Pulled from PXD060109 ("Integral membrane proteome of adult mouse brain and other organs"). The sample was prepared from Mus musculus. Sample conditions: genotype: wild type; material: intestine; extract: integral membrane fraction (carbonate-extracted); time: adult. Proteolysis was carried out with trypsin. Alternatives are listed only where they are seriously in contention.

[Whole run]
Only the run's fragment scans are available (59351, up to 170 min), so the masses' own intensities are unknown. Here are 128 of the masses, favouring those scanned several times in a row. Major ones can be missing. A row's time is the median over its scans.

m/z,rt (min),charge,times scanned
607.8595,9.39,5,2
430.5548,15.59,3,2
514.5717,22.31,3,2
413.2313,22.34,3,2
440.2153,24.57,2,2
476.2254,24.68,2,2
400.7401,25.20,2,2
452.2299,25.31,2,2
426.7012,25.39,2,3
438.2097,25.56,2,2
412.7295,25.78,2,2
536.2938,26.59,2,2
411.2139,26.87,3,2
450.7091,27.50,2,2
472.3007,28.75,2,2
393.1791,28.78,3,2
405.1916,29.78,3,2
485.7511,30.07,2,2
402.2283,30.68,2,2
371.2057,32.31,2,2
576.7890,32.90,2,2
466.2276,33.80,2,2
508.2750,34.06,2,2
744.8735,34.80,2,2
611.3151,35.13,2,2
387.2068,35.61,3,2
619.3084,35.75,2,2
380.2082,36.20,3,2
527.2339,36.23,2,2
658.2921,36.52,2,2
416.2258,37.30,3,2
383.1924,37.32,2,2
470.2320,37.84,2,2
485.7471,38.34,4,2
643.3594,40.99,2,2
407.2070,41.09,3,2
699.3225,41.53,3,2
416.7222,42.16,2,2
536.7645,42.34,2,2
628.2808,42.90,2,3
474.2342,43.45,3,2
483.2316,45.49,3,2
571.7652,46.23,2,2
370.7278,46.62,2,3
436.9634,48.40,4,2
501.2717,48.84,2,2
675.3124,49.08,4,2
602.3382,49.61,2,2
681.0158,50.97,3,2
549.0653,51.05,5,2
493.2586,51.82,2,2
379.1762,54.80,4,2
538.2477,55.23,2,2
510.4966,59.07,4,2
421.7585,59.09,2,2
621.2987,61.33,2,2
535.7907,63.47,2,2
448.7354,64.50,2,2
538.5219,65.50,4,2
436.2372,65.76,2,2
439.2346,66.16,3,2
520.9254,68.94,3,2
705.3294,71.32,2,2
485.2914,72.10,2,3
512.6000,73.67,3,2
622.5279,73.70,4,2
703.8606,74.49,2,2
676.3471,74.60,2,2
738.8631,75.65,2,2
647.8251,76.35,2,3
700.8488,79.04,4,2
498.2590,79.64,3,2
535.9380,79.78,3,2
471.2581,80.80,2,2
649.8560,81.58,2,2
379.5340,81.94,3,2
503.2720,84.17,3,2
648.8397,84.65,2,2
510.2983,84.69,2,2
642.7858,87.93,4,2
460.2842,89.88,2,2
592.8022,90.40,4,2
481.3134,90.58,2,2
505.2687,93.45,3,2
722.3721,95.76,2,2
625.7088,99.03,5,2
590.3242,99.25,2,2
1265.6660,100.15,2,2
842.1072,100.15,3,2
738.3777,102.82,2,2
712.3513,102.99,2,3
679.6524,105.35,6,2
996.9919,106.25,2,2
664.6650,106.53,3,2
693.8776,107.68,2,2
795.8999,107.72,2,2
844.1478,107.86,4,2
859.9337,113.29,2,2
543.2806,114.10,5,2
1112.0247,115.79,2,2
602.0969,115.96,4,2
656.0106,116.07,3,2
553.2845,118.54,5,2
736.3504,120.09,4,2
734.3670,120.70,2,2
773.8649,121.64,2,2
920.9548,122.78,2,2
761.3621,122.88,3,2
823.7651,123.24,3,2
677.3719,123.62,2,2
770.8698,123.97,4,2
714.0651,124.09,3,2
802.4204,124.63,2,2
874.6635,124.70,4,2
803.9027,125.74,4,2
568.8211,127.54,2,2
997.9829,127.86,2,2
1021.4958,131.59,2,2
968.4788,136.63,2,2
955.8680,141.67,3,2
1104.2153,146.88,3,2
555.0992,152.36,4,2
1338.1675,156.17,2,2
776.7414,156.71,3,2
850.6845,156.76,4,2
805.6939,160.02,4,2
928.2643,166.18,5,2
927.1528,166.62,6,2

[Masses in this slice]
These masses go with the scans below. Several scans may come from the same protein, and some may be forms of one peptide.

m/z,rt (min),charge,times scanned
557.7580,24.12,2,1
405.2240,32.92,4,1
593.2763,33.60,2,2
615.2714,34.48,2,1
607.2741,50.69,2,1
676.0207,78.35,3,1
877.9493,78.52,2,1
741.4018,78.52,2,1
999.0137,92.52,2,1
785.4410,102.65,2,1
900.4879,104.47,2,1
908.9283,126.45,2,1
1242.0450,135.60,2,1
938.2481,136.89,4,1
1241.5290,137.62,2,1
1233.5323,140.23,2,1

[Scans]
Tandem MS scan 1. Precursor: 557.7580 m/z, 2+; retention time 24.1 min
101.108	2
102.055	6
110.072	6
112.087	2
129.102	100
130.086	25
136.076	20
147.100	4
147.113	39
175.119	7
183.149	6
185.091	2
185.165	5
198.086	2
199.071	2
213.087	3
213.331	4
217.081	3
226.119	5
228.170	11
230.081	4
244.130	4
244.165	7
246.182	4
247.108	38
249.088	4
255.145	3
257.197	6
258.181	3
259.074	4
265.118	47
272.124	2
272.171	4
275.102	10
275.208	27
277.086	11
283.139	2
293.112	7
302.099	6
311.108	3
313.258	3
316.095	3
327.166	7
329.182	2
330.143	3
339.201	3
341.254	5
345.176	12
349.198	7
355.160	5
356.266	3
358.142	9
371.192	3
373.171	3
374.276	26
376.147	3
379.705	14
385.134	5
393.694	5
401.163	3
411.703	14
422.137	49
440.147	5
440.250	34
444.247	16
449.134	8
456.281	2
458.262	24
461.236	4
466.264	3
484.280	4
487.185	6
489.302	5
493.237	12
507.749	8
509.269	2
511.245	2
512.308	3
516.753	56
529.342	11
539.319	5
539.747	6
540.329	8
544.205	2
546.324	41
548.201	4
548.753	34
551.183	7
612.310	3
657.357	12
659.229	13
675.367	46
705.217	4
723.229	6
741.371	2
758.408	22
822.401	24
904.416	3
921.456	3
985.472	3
Ions assigned: 129.102 y1-18 | 422.137 b3-18 | 265.118 a2 | 675.367 y6 | 546.324 y5 | 147.113 y1 | 548.753 precursor-18(2+) | 275.208 y2 | 374.276 y3 | 130.086 y1-17 | 822.401 y7 | 758.408 y7-64 | 136.076 imm. Y | 379.705 y7-64(2+) | 411.703 y7(2+) | 657.357 y6-18 | 493.237 y8(2+) | 228.170 internal VK | 277.086 internal M(ox)E | 275.102 b2-18 | 449.134 internal M(ox)EGD | 293.112 b2 | 551.183 b4-18 | 257.197 y2-18 | 302.099 internal EGD | 723.229 b6-18 | 102.055 a1 | 489.302 y4 | 440.147 b3 | 259.074 internal M(ox)E-18 | 249.088 internal M(ox)E-28 | 461.236 y8-64(2+) | 311.108 internal YM(ox) | 401.163 internal EGDV | 376.147 b3-64 | 356.266 y3-18 | 258.181 y2-17 | 985.472 y8 | 101.108 imm. K | 272.124 internal GDV | 329.182 y6-18(2+)
ID: EYM(ox)EGDVKK (confidence 99%)
Protein: Aminopeptidase N (Anpep, P97449)

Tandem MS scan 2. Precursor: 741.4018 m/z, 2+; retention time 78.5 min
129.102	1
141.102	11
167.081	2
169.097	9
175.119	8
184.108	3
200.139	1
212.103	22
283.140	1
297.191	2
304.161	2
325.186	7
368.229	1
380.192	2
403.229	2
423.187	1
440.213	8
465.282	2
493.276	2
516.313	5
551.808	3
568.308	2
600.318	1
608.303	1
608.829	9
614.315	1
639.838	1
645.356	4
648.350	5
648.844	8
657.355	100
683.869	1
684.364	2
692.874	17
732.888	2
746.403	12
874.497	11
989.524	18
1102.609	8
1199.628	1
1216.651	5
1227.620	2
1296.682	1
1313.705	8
Ions assigned: 657.355 y11(2+) | 212.103 internal PN | 989.524 y8 | 692.874 y12(2+) | 746.403 y6 | 874.497 y7 | 141.102 a2 | 169.097 b2 | 608.829 y10(2+) | 440.213 internal PNID | 648.844 y11-17(2+) | 1313.705 y11 | 1102.609 y9 | 175.119 y1 | 325.186 internal PNI | 648.350 y11-18(2+) | 1216.651 y10 | 516.313 y4 | 645.356 y5 | 551.808 y9(2+) | 184.108 internal PN-28 | 380.192 b4 | 304.161 y2 | 568.308 internal PNIDK | 403.229 y3 | 493.276 b5 | 465.282 a5 | 684.364 y12-17(2+) | 732.888 precursor-17(2+) | 683.869 y12-18(2+) | 600.318 y10-17(2+) | 1199.628 y10-17 | 608.303 b6 | 1296.682 y11-17 | 283.140 internal APN
ID: PAPNIDKTELVER (confidence 99%)
Protein: Aminopeptidase N (Anpep, P97449)

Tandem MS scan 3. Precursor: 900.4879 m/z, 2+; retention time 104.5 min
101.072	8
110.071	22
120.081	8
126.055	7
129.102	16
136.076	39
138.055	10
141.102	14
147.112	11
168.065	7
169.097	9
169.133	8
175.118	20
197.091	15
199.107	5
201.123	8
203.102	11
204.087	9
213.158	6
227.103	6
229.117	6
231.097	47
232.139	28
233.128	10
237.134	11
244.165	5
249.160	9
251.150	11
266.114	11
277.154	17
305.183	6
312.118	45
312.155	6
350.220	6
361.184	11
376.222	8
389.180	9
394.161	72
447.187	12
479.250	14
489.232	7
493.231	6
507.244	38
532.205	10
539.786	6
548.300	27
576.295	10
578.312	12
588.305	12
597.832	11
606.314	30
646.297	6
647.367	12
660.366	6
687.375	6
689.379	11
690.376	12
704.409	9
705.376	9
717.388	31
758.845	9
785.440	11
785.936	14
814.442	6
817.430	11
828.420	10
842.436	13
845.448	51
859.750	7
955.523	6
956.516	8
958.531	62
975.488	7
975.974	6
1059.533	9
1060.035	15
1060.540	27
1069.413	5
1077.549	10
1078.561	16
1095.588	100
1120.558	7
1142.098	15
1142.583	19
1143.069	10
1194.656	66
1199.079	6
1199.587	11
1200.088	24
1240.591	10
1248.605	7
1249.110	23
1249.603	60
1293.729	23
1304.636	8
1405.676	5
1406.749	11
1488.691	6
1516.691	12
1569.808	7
Ions assigned: 1095.588 y10 | 394.161 b3 | 1194.656 y11 | 958.531 y9 | 845.448 y8 | 231.097 b2 | 136.076 imm. Y | 507.244 b4 | 717.388 y7 | 606.314 b5 | 232.139 y2 | 548.300 y10(2+) | 1293.729 y12 | 110.071 imm. H | 175.118 y1 | 277.154 internal YL | 1078.561 y10-17 | 785.936 y14(2+) 13C | 479.250 a4 | 842.436 b7 | 588.305 b5-18 | 647.367 y12(2+) | 237.134 internal VH | 597.832 y11(2+) | 203.102 a2 | 361.184 y3 | 251.150 internal HL | 785.440 y14(2+) | 828.420 y8-17 | 705.376 b6 | 249.160 internal YL-28 | 376.222 internal YLV | 101.072 imm. Q | 201.123 internal SL | 489.232 b4-18 | 229.117 internal VE | 213.158 internal LV | 814.442 a7 | 660.366 y6 | 350.220 internal VHL | 955.523 b8 | 687.375 b6-18 | 539.786 y10-17(2+)
ID: TEYLVVHLQGSLVEGR (confidence 99%)
Protein: Aminopeptidase N (Anpep, P97449)

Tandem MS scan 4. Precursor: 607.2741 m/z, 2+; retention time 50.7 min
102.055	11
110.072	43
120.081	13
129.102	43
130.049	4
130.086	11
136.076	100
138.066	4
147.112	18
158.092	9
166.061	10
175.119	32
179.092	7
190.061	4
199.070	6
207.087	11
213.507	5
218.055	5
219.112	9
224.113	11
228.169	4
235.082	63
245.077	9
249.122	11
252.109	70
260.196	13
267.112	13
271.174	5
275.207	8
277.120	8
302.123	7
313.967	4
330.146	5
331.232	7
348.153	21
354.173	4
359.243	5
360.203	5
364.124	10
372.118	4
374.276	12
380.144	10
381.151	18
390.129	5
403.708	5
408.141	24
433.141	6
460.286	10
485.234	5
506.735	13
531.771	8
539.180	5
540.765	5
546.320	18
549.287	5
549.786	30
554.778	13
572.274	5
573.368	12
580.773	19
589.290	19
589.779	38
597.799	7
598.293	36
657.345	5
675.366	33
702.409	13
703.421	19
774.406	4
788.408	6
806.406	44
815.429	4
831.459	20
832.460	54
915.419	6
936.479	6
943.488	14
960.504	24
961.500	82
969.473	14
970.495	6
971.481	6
Ions assigned: 136.076 imm. Y | 806.406 y7 | 129.102 y1-18 | 675.366 y6 | 408.141 b3 | 546.320 y5 | 147.112 y1 | 969.473 y8 | 374.276 y3 | 130.086 y1-17 | 102.055 imm. E | 380.144 a3 | 245.077 b2 | 275.207 y2 | 433.141 internal MEGD | 390.129 b3-18 | 403.708 y7(2+) | 539.180 b4 | 485.234 y8(2+)
ID: S(fo)EYMEGDVKK (confidence 45%) / (fo)-SEYMEGDVKK (confidence 40%) / something else (confidence 15%)
The site of the modification is ambiguous.
Protein: Aminopeptidase N (Anpep, P97449)

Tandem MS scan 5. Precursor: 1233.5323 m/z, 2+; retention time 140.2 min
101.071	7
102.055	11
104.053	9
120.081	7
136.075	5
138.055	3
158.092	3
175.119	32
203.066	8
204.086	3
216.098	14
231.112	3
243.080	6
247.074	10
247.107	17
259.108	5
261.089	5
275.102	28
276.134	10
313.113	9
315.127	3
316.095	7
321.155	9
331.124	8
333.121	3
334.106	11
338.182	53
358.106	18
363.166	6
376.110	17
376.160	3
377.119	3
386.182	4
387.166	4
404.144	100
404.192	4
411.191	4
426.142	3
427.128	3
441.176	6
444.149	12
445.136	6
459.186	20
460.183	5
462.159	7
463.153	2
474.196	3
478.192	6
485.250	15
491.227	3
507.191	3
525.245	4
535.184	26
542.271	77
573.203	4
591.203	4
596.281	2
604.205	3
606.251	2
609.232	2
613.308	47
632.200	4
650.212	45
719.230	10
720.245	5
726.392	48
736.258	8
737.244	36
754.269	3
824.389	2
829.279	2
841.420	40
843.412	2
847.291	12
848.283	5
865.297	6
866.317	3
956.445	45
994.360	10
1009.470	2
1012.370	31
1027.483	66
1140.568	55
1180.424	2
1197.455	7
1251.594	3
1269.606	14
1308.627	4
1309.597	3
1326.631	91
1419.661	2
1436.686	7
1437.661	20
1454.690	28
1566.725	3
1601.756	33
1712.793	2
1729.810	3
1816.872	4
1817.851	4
Ions assigned: 404.144 b3 | 1326.631 y12 | 542.271 y4 | 1027.483 y9 | 1140.568 y10 | 338.182 y2 | 726.392 y6 | 613.308 y5 | 650.212 b5 | 956.445 y8 | 841.420 y7 | 737.244 b6 | 1601.756 y14 | 175.119 y1 | 1012.370 b8 | 275.102 b2 | 1454.690 y13 | 535.184 b4 | 1437.661 y13-17 | 247.107 a2 | 485.250 y3 | 1269.606 y11 | 216.098 internal SQ | 847.291 b7-18 | 334.106 internal MDS | 102.055 imm. E | 276.134 internal QF | 247.074 internal MD | 994.360 b8-18 | 719.230 b6-18 | 313.113 internal DSQ-18 | 104.053 imm. M | 321.155 y2-17 | 203.066 internal DS | 331.124 internal DSQ | 1197.455 b10 | 316.095 internal MDS-18 | 1436.686 y13-18 | 101.071 imm. Q | 120.081 imm. F | 243.080 internal EM-18 | 865.297 b7 | 478.192 internal DSQF | 363.166 internal SQF | 261.089 internal EM | 848.283 b7-17 | 136.075 imm. Y | 632.200 b5-18 | 404.192 internal QFQ | 1308.627 y12-18 | 525.245 y4-17 | 1251.594 y11-18 | 1309.597 y12-17 | 491.227 internal SQFQ | 1729.810 y15 | 315.127 internal QGE | 507.191 a4 | 158.092 y1-17 | 1712.793 y15-17 | 1009.470 y9-18 | 1180.424 b10-17 | 824.389 y7-17 | 596.281 y5-17
ID: (pyro)-QYEMDSQFQGELADDLAGFYR (confidence 99%)
Protein: Aminopeptidase N (Anpep, P97449)

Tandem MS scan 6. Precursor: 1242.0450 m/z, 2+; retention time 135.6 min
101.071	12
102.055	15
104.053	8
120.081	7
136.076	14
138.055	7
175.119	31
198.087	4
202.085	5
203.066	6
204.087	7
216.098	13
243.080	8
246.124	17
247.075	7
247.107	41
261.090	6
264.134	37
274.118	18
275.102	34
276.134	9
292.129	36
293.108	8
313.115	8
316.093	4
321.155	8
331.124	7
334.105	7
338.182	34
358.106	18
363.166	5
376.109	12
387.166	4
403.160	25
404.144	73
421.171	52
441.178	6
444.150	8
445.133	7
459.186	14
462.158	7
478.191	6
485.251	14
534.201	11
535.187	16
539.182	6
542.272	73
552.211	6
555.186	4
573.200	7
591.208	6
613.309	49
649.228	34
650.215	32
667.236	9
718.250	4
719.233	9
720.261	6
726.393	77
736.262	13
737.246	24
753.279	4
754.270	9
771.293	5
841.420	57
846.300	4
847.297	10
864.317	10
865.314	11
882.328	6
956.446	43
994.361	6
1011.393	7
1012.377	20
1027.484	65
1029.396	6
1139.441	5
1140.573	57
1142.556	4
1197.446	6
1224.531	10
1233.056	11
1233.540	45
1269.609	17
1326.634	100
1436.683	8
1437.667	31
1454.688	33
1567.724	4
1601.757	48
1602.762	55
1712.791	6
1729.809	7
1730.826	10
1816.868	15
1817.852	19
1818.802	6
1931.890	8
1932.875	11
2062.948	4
Relative to scan 5, the neutral mass is about 17.03 Da heavier. Shared peaks include that scan's y8, y9, y10, y11, y12, y13, y14 and y15. Shifted by that mass: that scan's b2 to 292.129, b3 to 421.171, b4 to 552.211, b5 to 667.236, b6 to 754.270.
Ions assigned: 1326.634 y12 | 726.393 y6 | 404.144 b3-17 | 542.272 y4 | 1027.484 y9 | 1140.573 y10 | 841.420 y7 | 1602.762 y14 13C | 421.171 b3 | 613.309 y5 | 1601.757 y14 | 1233.540 precursor-17(2+) | 956.446 y8 | 264.134 a2 | 292.129 b2 | 338.182 y2 | 649.228 b5-18 | 275.102 b2-17 | 1454.688 y13 | 650.215 b5-17 | 175.119 y1 | 1437.667 y13-17 | 403.160 b3-18 | 737.246 b6-17 | 1012.377 b8-17 | 274.118 b2-18 | 1269.609 y11 | 535.187 b4-17 | 102.055 imm. E | 136.076 imm. Y | 485.251 y3 | 736.262 b6-18 | 216.098 internal SQ | 101.071 a1 | 534.201 b4-18 | 865.314 b7-18 13C | 864.317 b7-18 | 1730.826 y15 13C | 754.270 b6 | 276.134 internal QF | 667.236 b5 | 321.155 y2-17 | 1436.683 y13-18 | 243.080 internal EM-18 | 104.053 imm. M | 313.115 internal DSQ-18 | 1931.890 y17 | 331.124 internal DSQ | 334.105 internal MDS | 1729.809 y15 | 247.075 internal MD | 1011.393 b8-18 | 120.081 imm. F | 1712.791 y15-17 | 1029.396 b8 | 261.090 internal EM | 539.182 internal YEMD | 478.191 internal DSQF | 552.211 b4 | 882.328 b7 | 1197.446 b10-17 | 203.066 internal DS | 1139.441 b9-18 | 363.166 internal SQF | 198.087 internal SQ-18
ID: QYEMDSQFQGELADDLAGFYR (confidence 99%)
Protein: Aminopeptidase N (Anpep, P97449)

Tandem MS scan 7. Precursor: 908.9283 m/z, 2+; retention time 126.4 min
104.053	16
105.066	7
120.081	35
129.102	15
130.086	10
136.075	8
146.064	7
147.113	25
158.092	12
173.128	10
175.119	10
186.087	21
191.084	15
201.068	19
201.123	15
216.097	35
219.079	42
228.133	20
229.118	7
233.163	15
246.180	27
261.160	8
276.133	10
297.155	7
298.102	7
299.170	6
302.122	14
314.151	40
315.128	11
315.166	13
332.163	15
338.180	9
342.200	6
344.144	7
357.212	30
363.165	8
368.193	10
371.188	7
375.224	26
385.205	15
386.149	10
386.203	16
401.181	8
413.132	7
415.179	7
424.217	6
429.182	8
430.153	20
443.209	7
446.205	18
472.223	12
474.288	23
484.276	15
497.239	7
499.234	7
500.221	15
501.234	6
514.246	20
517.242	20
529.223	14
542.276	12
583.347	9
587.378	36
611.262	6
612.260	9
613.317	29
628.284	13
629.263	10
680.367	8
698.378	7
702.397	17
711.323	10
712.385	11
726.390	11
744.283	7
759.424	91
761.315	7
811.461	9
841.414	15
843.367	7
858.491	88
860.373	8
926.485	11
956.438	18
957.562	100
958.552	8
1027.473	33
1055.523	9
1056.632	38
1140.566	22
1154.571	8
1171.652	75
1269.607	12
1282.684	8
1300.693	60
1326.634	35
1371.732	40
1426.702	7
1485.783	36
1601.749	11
Against scan 6, the neutral mass is about 666.23 Da lighter. Shared peaks include that scan's y6, y7, y8, y9, y10, y11, y12 and y14. Moved by the same mass: that scan's b7 to 216.097 (b2 here), b8 to 363.165 (b3 here).
Ions assigned: 216.097 b2 | 1326.634 y12 | 120.081 imm. F | 1027.473 y9 | 613.317 y5 | 1140.566 y10 | 514.246 y9(2+) | 956.438 y8 | 841.414 y7 | 158.092 y1-17 | 542.276 y4 | 1269.607 y11 | 1601.749 y14 | 726.390 y6 | 175.119 y1 | 338.180 y2 | 136.075 imm. Y | 363.165 b3
ID: SQFQGELADDLAGFYR (confidence 99%)
Protein: Aminopeptidase N (Anpep, P97449)

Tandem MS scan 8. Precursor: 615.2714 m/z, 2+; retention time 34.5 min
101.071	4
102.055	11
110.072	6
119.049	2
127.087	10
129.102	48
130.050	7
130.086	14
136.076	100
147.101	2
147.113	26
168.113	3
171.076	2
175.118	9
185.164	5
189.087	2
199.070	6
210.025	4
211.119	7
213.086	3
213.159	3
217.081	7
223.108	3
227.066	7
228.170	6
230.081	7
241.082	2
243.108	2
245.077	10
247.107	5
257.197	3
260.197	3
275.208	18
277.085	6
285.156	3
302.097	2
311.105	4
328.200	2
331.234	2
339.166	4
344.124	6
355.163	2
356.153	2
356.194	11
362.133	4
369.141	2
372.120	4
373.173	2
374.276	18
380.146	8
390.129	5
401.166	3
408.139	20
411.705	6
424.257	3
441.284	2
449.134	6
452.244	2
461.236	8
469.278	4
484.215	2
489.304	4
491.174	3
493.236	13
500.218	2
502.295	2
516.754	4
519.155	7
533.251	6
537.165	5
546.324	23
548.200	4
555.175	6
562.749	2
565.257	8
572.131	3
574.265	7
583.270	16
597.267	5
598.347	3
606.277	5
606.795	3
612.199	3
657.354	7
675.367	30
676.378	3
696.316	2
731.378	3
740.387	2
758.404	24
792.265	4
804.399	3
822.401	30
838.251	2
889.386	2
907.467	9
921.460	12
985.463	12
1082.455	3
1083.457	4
Against scan 1, this peptide measures about 115.03 Da heavier. Recurring here: scan 1's y3, y4, y5, y6, y7, y7(2+), y8 and y8(2+). Shifted by that mass: that scan's b2 to 408.139 (b3 here), b3 to 555.175 (b4 here).
Ions assigned: 136.076 imm. Y | 129.102 y1-18 | 675.367 y6 | 822.401 y7 | 147.113 y1 | 758.404 y7-64 | 546.324 y5 | 408.139 b3 | 374.276 y3 | 275.208 y2 | 583.270 precursor-64(2+) | 130.086 y1-17 | 493.236 y8(2+) | 985.463 y8 | 102.055 imm. E | 245.077 b2 | 461.236 y8-64(2+) | 380.146 a3 | 657.354 y6-18 | 217.081 a2 | 227.066 b2-18 | 449.134 internal M(ox)EGD | 411.705 y7(2+) | 228.170 internal VK | 555.175 b4 | 277.085 internal M(ox)E | 537.165 b4-18 | 390.129 b3-18 | 792.265 b7-64 | 489.304 y4 | 311.105 internal YM(ox) | 804.399 y7-18 | 401.166 internal EGDV | 257.197 y2-18 | 491.174 b4-64 | 302.097 internal EGD | 838.251 b7-18
ID: (fo)-SEYM(ox)EGDVKK (confidence 50%) / S(fo)EYM(ox)EGDVKK (confidence 35%)
The site of the modification is ambiguous.
Protein: Aminopeptidase N (Anpep, P97449)

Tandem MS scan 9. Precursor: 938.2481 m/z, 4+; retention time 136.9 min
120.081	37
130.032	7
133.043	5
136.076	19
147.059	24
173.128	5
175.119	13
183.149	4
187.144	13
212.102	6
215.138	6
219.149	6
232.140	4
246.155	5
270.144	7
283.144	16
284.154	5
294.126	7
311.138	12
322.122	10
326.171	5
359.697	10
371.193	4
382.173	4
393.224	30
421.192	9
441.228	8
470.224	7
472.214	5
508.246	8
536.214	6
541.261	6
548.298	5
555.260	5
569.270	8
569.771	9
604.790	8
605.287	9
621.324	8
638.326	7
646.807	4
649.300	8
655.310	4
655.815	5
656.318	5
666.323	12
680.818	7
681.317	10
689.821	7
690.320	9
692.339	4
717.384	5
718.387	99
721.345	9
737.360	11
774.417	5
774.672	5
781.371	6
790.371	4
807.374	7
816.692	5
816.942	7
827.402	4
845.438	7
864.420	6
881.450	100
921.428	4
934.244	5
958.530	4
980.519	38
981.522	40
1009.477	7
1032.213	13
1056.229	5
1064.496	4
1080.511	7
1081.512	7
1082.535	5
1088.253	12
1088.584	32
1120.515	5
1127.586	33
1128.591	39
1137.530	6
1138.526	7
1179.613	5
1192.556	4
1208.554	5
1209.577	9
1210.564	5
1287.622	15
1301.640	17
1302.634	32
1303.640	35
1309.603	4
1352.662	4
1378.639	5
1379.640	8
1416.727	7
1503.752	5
Relative to scan 3, this peptide measures about 1950.00 Da heavier. Recurring here: scan 3's y1, y2, y7, y8, y9 and y10(2+).
Ions assigned: 981.522 b10 13C | 980.519 b10 | 1088.584 y29(3+) 13C | 136.076 imm. Y | 175.119 y1 | 187.144 a2 | 1032.213 y27(3+) | 1088.253 y29(3+) | 638.326 b7-18 | 470.224 b5-18 | 845.438 y8 | 215.138 b2 | 1082.535 b20-17(2+) | 656.318 b7 | 717.384 y7 | 548.298 y10(2+) | 232.140 y2 | 958.530 y9
ID: TLDGTPAPNIDKTELVERTEYLVVHLQGSLVEGR (confidence 90%)
Protein: Aminopeptidase N (Anpep, P97449)

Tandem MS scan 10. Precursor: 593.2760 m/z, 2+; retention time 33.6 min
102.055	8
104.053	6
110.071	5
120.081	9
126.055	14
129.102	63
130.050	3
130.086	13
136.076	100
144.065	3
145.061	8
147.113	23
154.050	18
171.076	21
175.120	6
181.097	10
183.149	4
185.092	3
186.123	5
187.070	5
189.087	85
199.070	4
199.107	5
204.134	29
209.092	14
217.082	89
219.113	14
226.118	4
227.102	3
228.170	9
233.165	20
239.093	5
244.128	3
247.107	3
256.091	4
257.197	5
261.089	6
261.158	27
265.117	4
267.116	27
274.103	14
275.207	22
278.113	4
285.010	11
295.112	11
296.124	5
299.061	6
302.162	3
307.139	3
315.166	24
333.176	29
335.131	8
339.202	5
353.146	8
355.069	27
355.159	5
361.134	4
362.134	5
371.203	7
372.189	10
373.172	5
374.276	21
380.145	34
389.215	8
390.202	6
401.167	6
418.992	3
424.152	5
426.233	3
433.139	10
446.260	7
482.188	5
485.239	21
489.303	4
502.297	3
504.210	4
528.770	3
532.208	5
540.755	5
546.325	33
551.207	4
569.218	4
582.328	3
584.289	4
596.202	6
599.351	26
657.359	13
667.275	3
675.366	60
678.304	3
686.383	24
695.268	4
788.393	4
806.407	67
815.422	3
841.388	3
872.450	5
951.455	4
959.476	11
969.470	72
Compared with scan 1, the neutral mass is about 71.04 Da heavier. Recurring here: scan 1's y1, y2, y3, y4, y5 and y6.
Ions assigned: 136.076 imm. Y | 217.082 b2 | 189.087 a2 | 969.470 y8 | 806.407 y7 | 129.102 y1-18 | 675.366 y6 | 380.145 b3 | 546.325 y5 | 267.116 internal YM-28 | 147.113 y1 | 275.207 y2 | 374.276 y3 | 485.239 y8(2+) | 657.359 y6-18 | 130.086 y1-17 | 295.112 internal YM | 433.139 internal MEGD | 228.170 internal VK | 102.055 imm. E | 401.167 internal EGDV | 104.053 imm. M | 261.089 internal ME | 187.070 internal EG | 540.755 y9-18(2+) | 424.152 internal EYM | 257.197 y2-18 | 362.134 b3-18 | 199.070 b2-18 | 951.455 y8-18 | 788.393 y7-18 | 489.303 y4
ID: SEYMEGDVKK (confidence 99%)
Protein: Aminopeptidase N (Anpep, P97449)

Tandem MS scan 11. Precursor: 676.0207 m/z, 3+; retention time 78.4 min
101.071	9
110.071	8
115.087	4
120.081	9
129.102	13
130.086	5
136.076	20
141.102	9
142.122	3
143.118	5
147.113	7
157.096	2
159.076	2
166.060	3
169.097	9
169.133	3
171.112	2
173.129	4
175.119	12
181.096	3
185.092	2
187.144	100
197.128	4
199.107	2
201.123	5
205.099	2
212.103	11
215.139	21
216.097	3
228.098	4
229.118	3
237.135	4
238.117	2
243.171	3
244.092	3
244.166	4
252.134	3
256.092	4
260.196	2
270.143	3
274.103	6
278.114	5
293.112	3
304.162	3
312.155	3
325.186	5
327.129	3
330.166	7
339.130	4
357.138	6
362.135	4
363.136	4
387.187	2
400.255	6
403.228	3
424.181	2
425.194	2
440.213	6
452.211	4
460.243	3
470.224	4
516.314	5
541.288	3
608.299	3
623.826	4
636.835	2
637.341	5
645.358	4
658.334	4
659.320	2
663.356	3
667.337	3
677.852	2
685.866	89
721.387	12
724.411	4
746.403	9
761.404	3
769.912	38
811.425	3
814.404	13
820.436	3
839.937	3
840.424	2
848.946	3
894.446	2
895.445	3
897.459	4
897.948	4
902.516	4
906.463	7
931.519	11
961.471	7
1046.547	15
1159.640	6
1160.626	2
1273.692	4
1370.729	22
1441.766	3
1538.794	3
Against scan 2, this peptide measures about 544.25 Da heavier. Shared peaks include that scan's y1, y2, y3, y4, y5 and y6.
Ions assigned: 187.144 a2 | 685.866 y11(2+) | 769.912 y13(2+) | 1370.729 y11 | 215.139 b2 | 1046.547 y8 | 175.119 y1 | 721.387 y12(2+) | 931.519 y7 | 212.103 internal PN | 169.097 internal PA | 746.403 y6 | 141.102 internal PA-28 | 330.166 b3 | 906.463 y16(2+) | 1159.640 y9 | 440.213 internal PNID | 274.103 internal DGT | 201.123 internal LD-28 | 325.186 internal PNI | 637.341 y10(2+) | 516.314 y4 | 470.224 b5-18 | 197.128 b2-18 | 256.092 internal DGT-18 | 897.459 y16-18(2+) | 897.948 y16-17(2+) | 645.358 y5 | 181.096 internal TP-18 | 1441.766 y12 | 304.162 y2 | 252.134 internal TPA-18 | 270.143 internal TPA | 403.228 y3 | 761.404 y13-17(2+) | 820.436 y14(2+) | 811.425 y14-18(2+) | 848.946 y15(2+) | 229.118 internal LD | 608.299 internal PAPNID | 839.937 y15-18(2+) | 312.155 b3-18 | 159.076 internal GT | 387.187 b4 | 199.107 internal TP | 171.112 internal TP-28
ID: TLDGTPAPNIDK(cam)TELVER (confidence 90%)
Protein: Aminopeptidase N (Anpep, P97449)

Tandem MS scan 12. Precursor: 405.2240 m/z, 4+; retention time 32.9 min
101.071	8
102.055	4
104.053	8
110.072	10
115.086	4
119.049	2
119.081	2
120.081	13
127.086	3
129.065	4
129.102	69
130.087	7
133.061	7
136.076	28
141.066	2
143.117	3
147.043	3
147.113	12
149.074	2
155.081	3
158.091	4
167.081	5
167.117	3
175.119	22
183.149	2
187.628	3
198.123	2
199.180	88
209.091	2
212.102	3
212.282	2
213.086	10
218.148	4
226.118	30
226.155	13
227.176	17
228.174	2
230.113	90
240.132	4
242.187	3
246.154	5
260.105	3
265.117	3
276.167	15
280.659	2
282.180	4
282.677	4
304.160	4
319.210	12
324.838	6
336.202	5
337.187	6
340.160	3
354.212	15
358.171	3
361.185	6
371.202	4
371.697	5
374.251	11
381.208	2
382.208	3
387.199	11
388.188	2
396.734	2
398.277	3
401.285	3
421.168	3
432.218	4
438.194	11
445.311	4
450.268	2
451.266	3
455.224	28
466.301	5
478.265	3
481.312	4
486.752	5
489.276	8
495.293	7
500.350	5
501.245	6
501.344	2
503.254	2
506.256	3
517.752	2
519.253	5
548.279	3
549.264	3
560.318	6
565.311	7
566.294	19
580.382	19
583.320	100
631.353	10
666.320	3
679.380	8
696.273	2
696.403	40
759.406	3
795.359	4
Ions assigned: 129.102 y1-18 | 147.113 y1 | 374.251 y3 | 631.353 y6 | 104.053 imm. M | 489.276 y4 | 101.071 imm. Q | 130.087 y1-17 | 565.311 b11(2+) | 560.318 y5 | 501.245 y9-17(2+) | 371.697 y7-17(2+) | 481.312 b5-18 | 371.202 y7-18(2+) | 187.628 y3(2+) | 398.277 b4 | 759.406 y7 | 228.174 b2 | 280.659 y5(2+)
ID: KVVATTQMQAADARK (confidence 90%)
Protein: Aminopeptidase N (Anpep, P97449)
Probably co-isolated: YEKEFSQER, 3+, precursor 405.86. Ions: 175.119 y1 | 304.160 y2 | 432.218 y3 | 519.253 y4 | 666.320 y5 | 795.359 y6

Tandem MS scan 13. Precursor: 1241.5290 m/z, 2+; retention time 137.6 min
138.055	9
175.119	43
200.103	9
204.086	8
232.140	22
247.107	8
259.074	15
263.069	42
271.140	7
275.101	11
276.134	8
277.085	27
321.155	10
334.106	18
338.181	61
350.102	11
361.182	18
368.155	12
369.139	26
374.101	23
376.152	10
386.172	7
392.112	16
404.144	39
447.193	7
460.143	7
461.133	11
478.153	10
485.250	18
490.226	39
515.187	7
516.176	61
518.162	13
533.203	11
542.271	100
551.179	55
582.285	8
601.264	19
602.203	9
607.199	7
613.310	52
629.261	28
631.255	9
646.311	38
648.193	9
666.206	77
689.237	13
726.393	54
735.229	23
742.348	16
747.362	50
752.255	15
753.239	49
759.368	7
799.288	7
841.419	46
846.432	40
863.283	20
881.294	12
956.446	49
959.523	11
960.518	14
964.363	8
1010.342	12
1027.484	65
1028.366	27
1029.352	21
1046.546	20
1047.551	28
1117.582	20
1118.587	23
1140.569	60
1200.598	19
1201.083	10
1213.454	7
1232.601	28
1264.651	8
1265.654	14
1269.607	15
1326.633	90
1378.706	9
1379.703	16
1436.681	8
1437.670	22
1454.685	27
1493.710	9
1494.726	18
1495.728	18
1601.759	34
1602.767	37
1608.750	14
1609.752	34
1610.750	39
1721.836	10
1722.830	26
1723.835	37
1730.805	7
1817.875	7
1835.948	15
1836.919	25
Compared with scan 5, this peptide measures about 15.99 Da heavier. The peaks in common include that scan's y7, y8, y9, y10, y11, y12, y13 and y14. Moved by the same mass: scan 5's b4 to 551.179, b5 to 666.206, b6 to 753.239, b7 to 881.294, b8 to 1028.366.
Ions assigned: 542.271 y4 | 1326.633 y12 | 666.206 b5 | 1027.484 y9 | 338.181 y2 | 1140.569 y10 | 551.179 b4 | 726.393 y6 | 613.310 y5 | 956.446 y8 | 753.239 b6 | 841.419 y7 | 175.119 y1 | 263.069 internal M(ox)D | 404.144 b3 | 1602.767 y14 13C | 1601.759 y14 | 277.085 internal EM(ox) | 1454.685 y13 | 1028.366 b8 | 735.229 b6-18 | 374.101 internal EM(ox)D-18 | 1437.670 y13-17 | 863.283 b7-18 | 485.250 y3 | 392.112 internal EM(ox)D | 1269.607 y11 | 259.074 internal EM(ox)-18 | 689.237 b6-64 | 881.294 b7 | 275.101 b2 | 350.102 internal M(ox)DS | 376.152 a3 | 321.155 y2-17 | 648.193 b5-18 | 1436.681 y13-18 | 247.107 a2 | 276.134 internal QF | 964.363 b8-64 | 1213.454 b10
ID: (pyro)-QYEM(ox)DSQFQGELADDLAGFYR (confidence 99%)
Protein: Aminopeptidase N (Anpep, P97449)
Probably co-isolated: QAADM(ox)ILLDDNFASIVTGVEEGR, 2+, precursor 1240.60. Ions: 200.103 b2 | 232.140 y2 | 271.140 b3 | 361.182 y3 | 490.226 y4 | 533.203 b5 | 646.311 y6 | 747.362 y7 | 759.368 b7 | 846.432 y8 | 1046.546 y10 | 1117.582 y11 | 1264.651 y12 | 1608.750 y15 | 1721.836 y16

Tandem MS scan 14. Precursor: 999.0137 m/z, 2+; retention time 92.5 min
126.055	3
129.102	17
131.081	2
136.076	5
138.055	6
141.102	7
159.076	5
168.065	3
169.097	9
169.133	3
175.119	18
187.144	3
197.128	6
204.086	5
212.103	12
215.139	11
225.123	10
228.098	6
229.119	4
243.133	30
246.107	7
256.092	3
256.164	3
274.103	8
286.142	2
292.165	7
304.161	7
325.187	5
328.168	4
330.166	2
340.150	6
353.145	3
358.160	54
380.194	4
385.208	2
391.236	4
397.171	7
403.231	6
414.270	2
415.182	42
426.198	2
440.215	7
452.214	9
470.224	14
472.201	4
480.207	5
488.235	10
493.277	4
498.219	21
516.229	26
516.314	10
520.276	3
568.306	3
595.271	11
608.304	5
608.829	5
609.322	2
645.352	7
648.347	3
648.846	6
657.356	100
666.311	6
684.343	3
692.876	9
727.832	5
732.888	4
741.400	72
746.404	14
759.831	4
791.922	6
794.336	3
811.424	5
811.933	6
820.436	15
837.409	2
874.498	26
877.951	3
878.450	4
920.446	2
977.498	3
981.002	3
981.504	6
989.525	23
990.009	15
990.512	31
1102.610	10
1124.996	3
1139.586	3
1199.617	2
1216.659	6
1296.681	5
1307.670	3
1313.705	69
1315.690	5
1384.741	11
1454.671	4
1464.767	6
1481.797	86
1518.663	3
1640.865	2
Compared with scan 11, the neutral mass is about 29.03 Da lighter. The peaks in common include scan 11's y1, y2, y3, y4, y5 and y6. Shifted by that mass: scan 11's b4 to 358.160 (b3 here).
Ions assigned: 657.356 y11(2+) | 1481.797 y13 | 741.400 y13(2+) | 1313.705 y11 | 358.160 b3 | 415.182 b4 | 990.512 precursor-18(2+) 13C | 243.133 b2 | 874.498 y7 | 516.229 b5 | 989.525 y8 | 498.219 b5-18 | 175.119 y1 | 990.009 precursor-18(2+) | 820.436 y15(2+) | 746.404 y6 | 212.103 internal PN | 1384.741 y12 | 215.139 a2 | 595.271 b6-18 | 1102.610 y9 | 488.235 a5 | 516.314 y4 | 225.123 b2-18 | 692.876 y12(2+) | 169.097 internal PA | 274.103 internal DGT | 304.161 y2 | 440.215 internal PNID | 645.352 y5 | 397.171 b4-18 | 141.102 internal PA-28 | 340.150 b3-18 | 666.311 b7-18 | 791.922 y14(2+) | 1216.659 y10 | 648.846 y11-17(2+) | 811.933 y15-18(2+) 13C | 1464.767 y13-17 | 403.231 y3 | 325.187 internal PNI | 159.076 internal GT | 1296.681 y11-17 | 608.829 y10(2+) | 811.424 y15-18(2+) | 608.304 internal PAPNID | 493.277 internal PAPNI | 878.450 y16(2+) 13C | 229.119 internal LD | 380.194 internal PAPN | 732.888 y13-17(2+) | 648.347 y11-18(2+) | 568.306 internal PNIDK | 256.092 internal DGT-18 | 877.951 y16(2+) | 286.142 internal LDG | 131.081 internal GT-28 | 1199.617 y10-17 | 330.166 a3
ID: (fo)-TLDGTPAPNIDKTELVER (confidence 85%) / something else (confidence 15%)
Protein: Aminopeptidase N (Anpep, P97449)

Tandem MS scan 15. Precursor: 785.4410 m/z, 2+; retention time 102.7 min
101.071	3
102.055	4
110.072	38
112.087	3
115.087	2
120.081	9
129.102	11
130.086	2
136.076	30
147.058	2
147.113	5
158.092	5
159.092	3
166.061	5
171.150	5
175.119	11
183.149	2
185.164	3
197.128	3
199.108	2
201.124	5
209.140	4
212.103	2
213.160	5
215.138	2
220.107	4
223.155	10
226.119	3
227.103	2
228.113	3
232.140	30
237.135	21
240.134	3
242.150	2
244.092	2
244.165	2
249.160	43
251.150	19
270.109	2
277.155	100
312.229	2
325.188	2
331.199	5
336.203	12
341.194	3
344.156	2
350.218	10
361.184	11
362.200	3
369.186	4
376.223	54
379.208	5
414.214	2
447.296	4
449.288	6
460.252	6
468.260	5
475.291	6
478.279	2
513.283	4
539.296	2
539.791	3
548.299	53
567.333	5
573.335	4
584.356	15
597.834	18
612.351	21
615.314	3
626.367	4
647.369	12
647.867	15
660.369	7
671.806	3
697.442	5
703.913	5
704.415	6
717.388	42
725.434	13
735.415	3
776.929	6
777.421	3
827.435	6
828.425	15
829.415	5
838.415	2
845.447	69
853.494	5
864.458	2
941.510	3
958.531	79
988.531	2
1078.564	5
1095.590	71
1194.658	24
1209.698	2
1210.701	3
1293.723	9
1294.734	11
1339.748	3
Compared with scan 3, this peptide measures about 230.09 Da lighter. The peaks in common include scan 3's y8, y9, y10, y10(2+), y11, y11(2+), y12 and y12(2+). Shifted by that mass: scan 3's b4 to 277.155 (b2 here), b5 to 376.223 (b3 here), b6 to 475.291 (b4 here), b7 to 612.351 (b5 here), b8 to 725.434 (b6 here).
Ions assigned: 277.155 b2 | 958.531 y9 | 1095.590 y10 | 845.447 y8 | 376.223 b3 | 548.299 y10(2+) | 249.160 a2 | 717.388 y7 | 110.072 imm. H | 232.140 y2 | 136.076 imm. Y | 1194.658 y11 | 237.135 internal VH | 612.351 b5 | 251.150 internal HL | 597.834 y11(2+) | 584.356 a5 | 647.867 y12(2+) 13C | 828.425 y8-17 | 725.434 b6 | 647.369 y12(2+) | 336.203 internal VVH | 175.119 y1 | 1294.734 y12 13C | 361.184 y3 | 223.155 internal HL-28 | 350.218 internal VHL | 1293.723 y12 | 660.369 y6 | 449.288 internal LVVH | 776.929 precursor-17(2+) | 827.435 y8-18 | 475.291 b4 | 704.415 y13(2+) 13C | 460.252 y4 | 853.494 b7 | 379.208 internal HLQ | 1078.564 y10-17 | 697.442 a6 | 201.124 internal SL | 213.160 internal LV | 703.913 y13(2+) | 158.092 y1-17 | 209.140 internal VH-28 | 447.296 a4 | 573.335 y5 | 102.055 imm. E | 539.791 y10-17(2+) | 101.071 imm. Q | 941.510 y9-17 | 185.164 internal LV-28 | 1210.701 b11 13C | 112.087 imm. R-17 | 312.229 internal LVV | 1209.698 b11 | 478.279 internal VHLQ | 539.296 y10-18(2+) | 242.150 internal LQ | 344.156 y3-17
ID: YLVVHLQGSLVEGR (confidence 99%)
Protein: Aminopeptidase N (Anpep, P97449)

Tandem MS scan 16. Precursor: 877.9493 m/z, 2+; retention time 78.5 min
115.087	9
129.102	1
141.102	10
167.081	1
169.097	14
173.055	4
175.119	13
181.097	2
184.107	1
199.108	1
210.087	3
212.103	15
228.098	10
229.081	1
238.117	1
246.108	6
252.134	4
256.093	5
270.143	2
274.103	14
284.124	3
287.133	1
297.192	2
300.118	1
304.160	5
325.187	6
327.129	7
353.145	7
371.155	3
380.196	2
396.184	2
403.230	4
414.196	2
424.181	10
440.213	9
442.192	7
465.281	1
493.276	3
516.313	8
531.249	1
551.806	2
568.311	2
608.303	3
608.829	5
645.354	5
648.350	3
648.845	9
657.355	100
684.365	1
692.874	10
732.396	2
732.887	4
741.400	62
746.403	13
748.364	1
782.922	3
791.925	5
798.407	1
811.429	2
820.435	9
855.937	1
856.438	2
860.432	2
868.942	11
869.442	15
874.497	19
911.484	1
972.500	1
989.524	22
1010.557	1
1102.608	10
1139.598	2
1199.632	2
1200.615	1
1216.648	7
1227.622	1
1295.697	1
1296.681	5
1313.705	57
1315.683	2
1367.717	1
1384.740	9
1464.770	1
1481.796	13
Relative to scan 11, this peptide measures about 271.16 Da lighter. Recurring here: scan 11's y1, y2, y3, y4, y5 and y6.
Ions assigned: 657.355 y11(2+) | 741.400 y13(2+) | 1313.705 y11 | 989.524 y8 | 874.497 y7 | 869.442 precursor-17(2+) | 212.103 internal PN | 169.097 internal PA | 274.103 b3 | 746.403 y6 | 1481.796 y13 | 175.119 y1 | 868.942 precursor-18(2+) | 692.874 y12(2+) | 1102.608 y9 | 424.181 b5-18 | 141.102 internal PA-28 | 648.845 y11-17(2+) | 1384.740 y12 | 440.213 internal PNID | 820.435 y15(2+) | 516.313 y4 | 353.145 b4-18 | 442.192 b5 | 1216.648 y10 | 246.108 a3 | 325.187 internal PNI | 791.925 y14(2+) | 645.354 y5 | 608.829 y10(2+) | 256.093 b3-18 | 1296.681 y11-17 | 304.160 y2 | 403.230 y3 | 173.055 b2 | 732.887 y13-17(2+) | 252.134 internal TPA-18 | 493.276 internal PAPNI | 648.350 y11-18(2+) | 371.155 b4 | 608.303 internal PAPNID | 782.922 y14-18(2+) | 568.311 internal PNIDK | 811.429 y15-18(2+) | 181.097 internal TP-18 | 270.143 internal TPA | 732.396 y13-18(2+) | 1199.632 y10-17 | 414.196 a5 | 551.806 y9(2+) | 199.108 internal TP | 972.500 y8-17 | 184.107 internal PN-28 | 1295.697 y11-18 | 1367.717 y12-17 | 684.365 y12-17(2+) | 748.364 b8-18 | 287.133 y2-17 | 1464.770 y13-17
ID: DGTPAPNIDKTELVER (confidence 99%)
Protein: Aminopeptidase N (Anpep, P97449)

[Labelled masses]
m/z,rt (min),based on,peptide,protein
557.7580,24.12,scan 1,EYM(ox)EGDVKK,Anpep
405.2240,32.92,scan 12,KVVATTQMQAADARK,Anpep
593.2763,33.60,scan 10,SEYMEGDVKK,Anpep
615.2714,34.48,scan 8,(fo)-SEYM(ox)EGDVKK (site uncertain),Anpep
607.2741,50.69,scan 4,S(fo)EYMEGDVKK (site uncertain),Anpep
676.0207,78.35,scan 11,TLDGTPAPNIDK(cam)TELVER,Anpep
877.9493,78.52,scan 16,DGTPAPNIDKTELVER,Anpep
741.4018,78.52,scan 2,PAPNIDKTELVER,Anpep
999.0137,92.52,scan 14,(fo)-TLDGTPAPNIDKTELVER,Anpep
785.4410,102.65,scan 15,YLVVHLQGSLVEGR,Anpep
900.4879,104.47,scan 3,TEYLVVHLQGSLVEGR,Anpep
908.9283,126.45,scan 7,SQFQGELADDLAGFYR,Anpep
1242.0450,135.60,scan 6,QYEMDSQFQGELADDLAGFYR,Anpep
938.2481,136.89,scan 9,TLDGTPAPNIDKTELVERTEYLVVHLQGSLVEGR,Anpep
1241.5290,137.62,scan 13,(pyro)-QYEM(ox)DSQFQGELADDLAGFYR,Anpep
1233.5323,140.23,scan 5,(pyro)-QYEMDSQFQGELADDLAGFYR,Anpep

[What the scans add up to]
- Scans 1, 2, 3, 4, 5, 6, 7, 8, 9, 10, 11, 12, 13, 14, 15 and 16: 11 peptides of Aminopeptidase N (Anpep, P97449). These scans cover residues 141-219 of its 966 residues.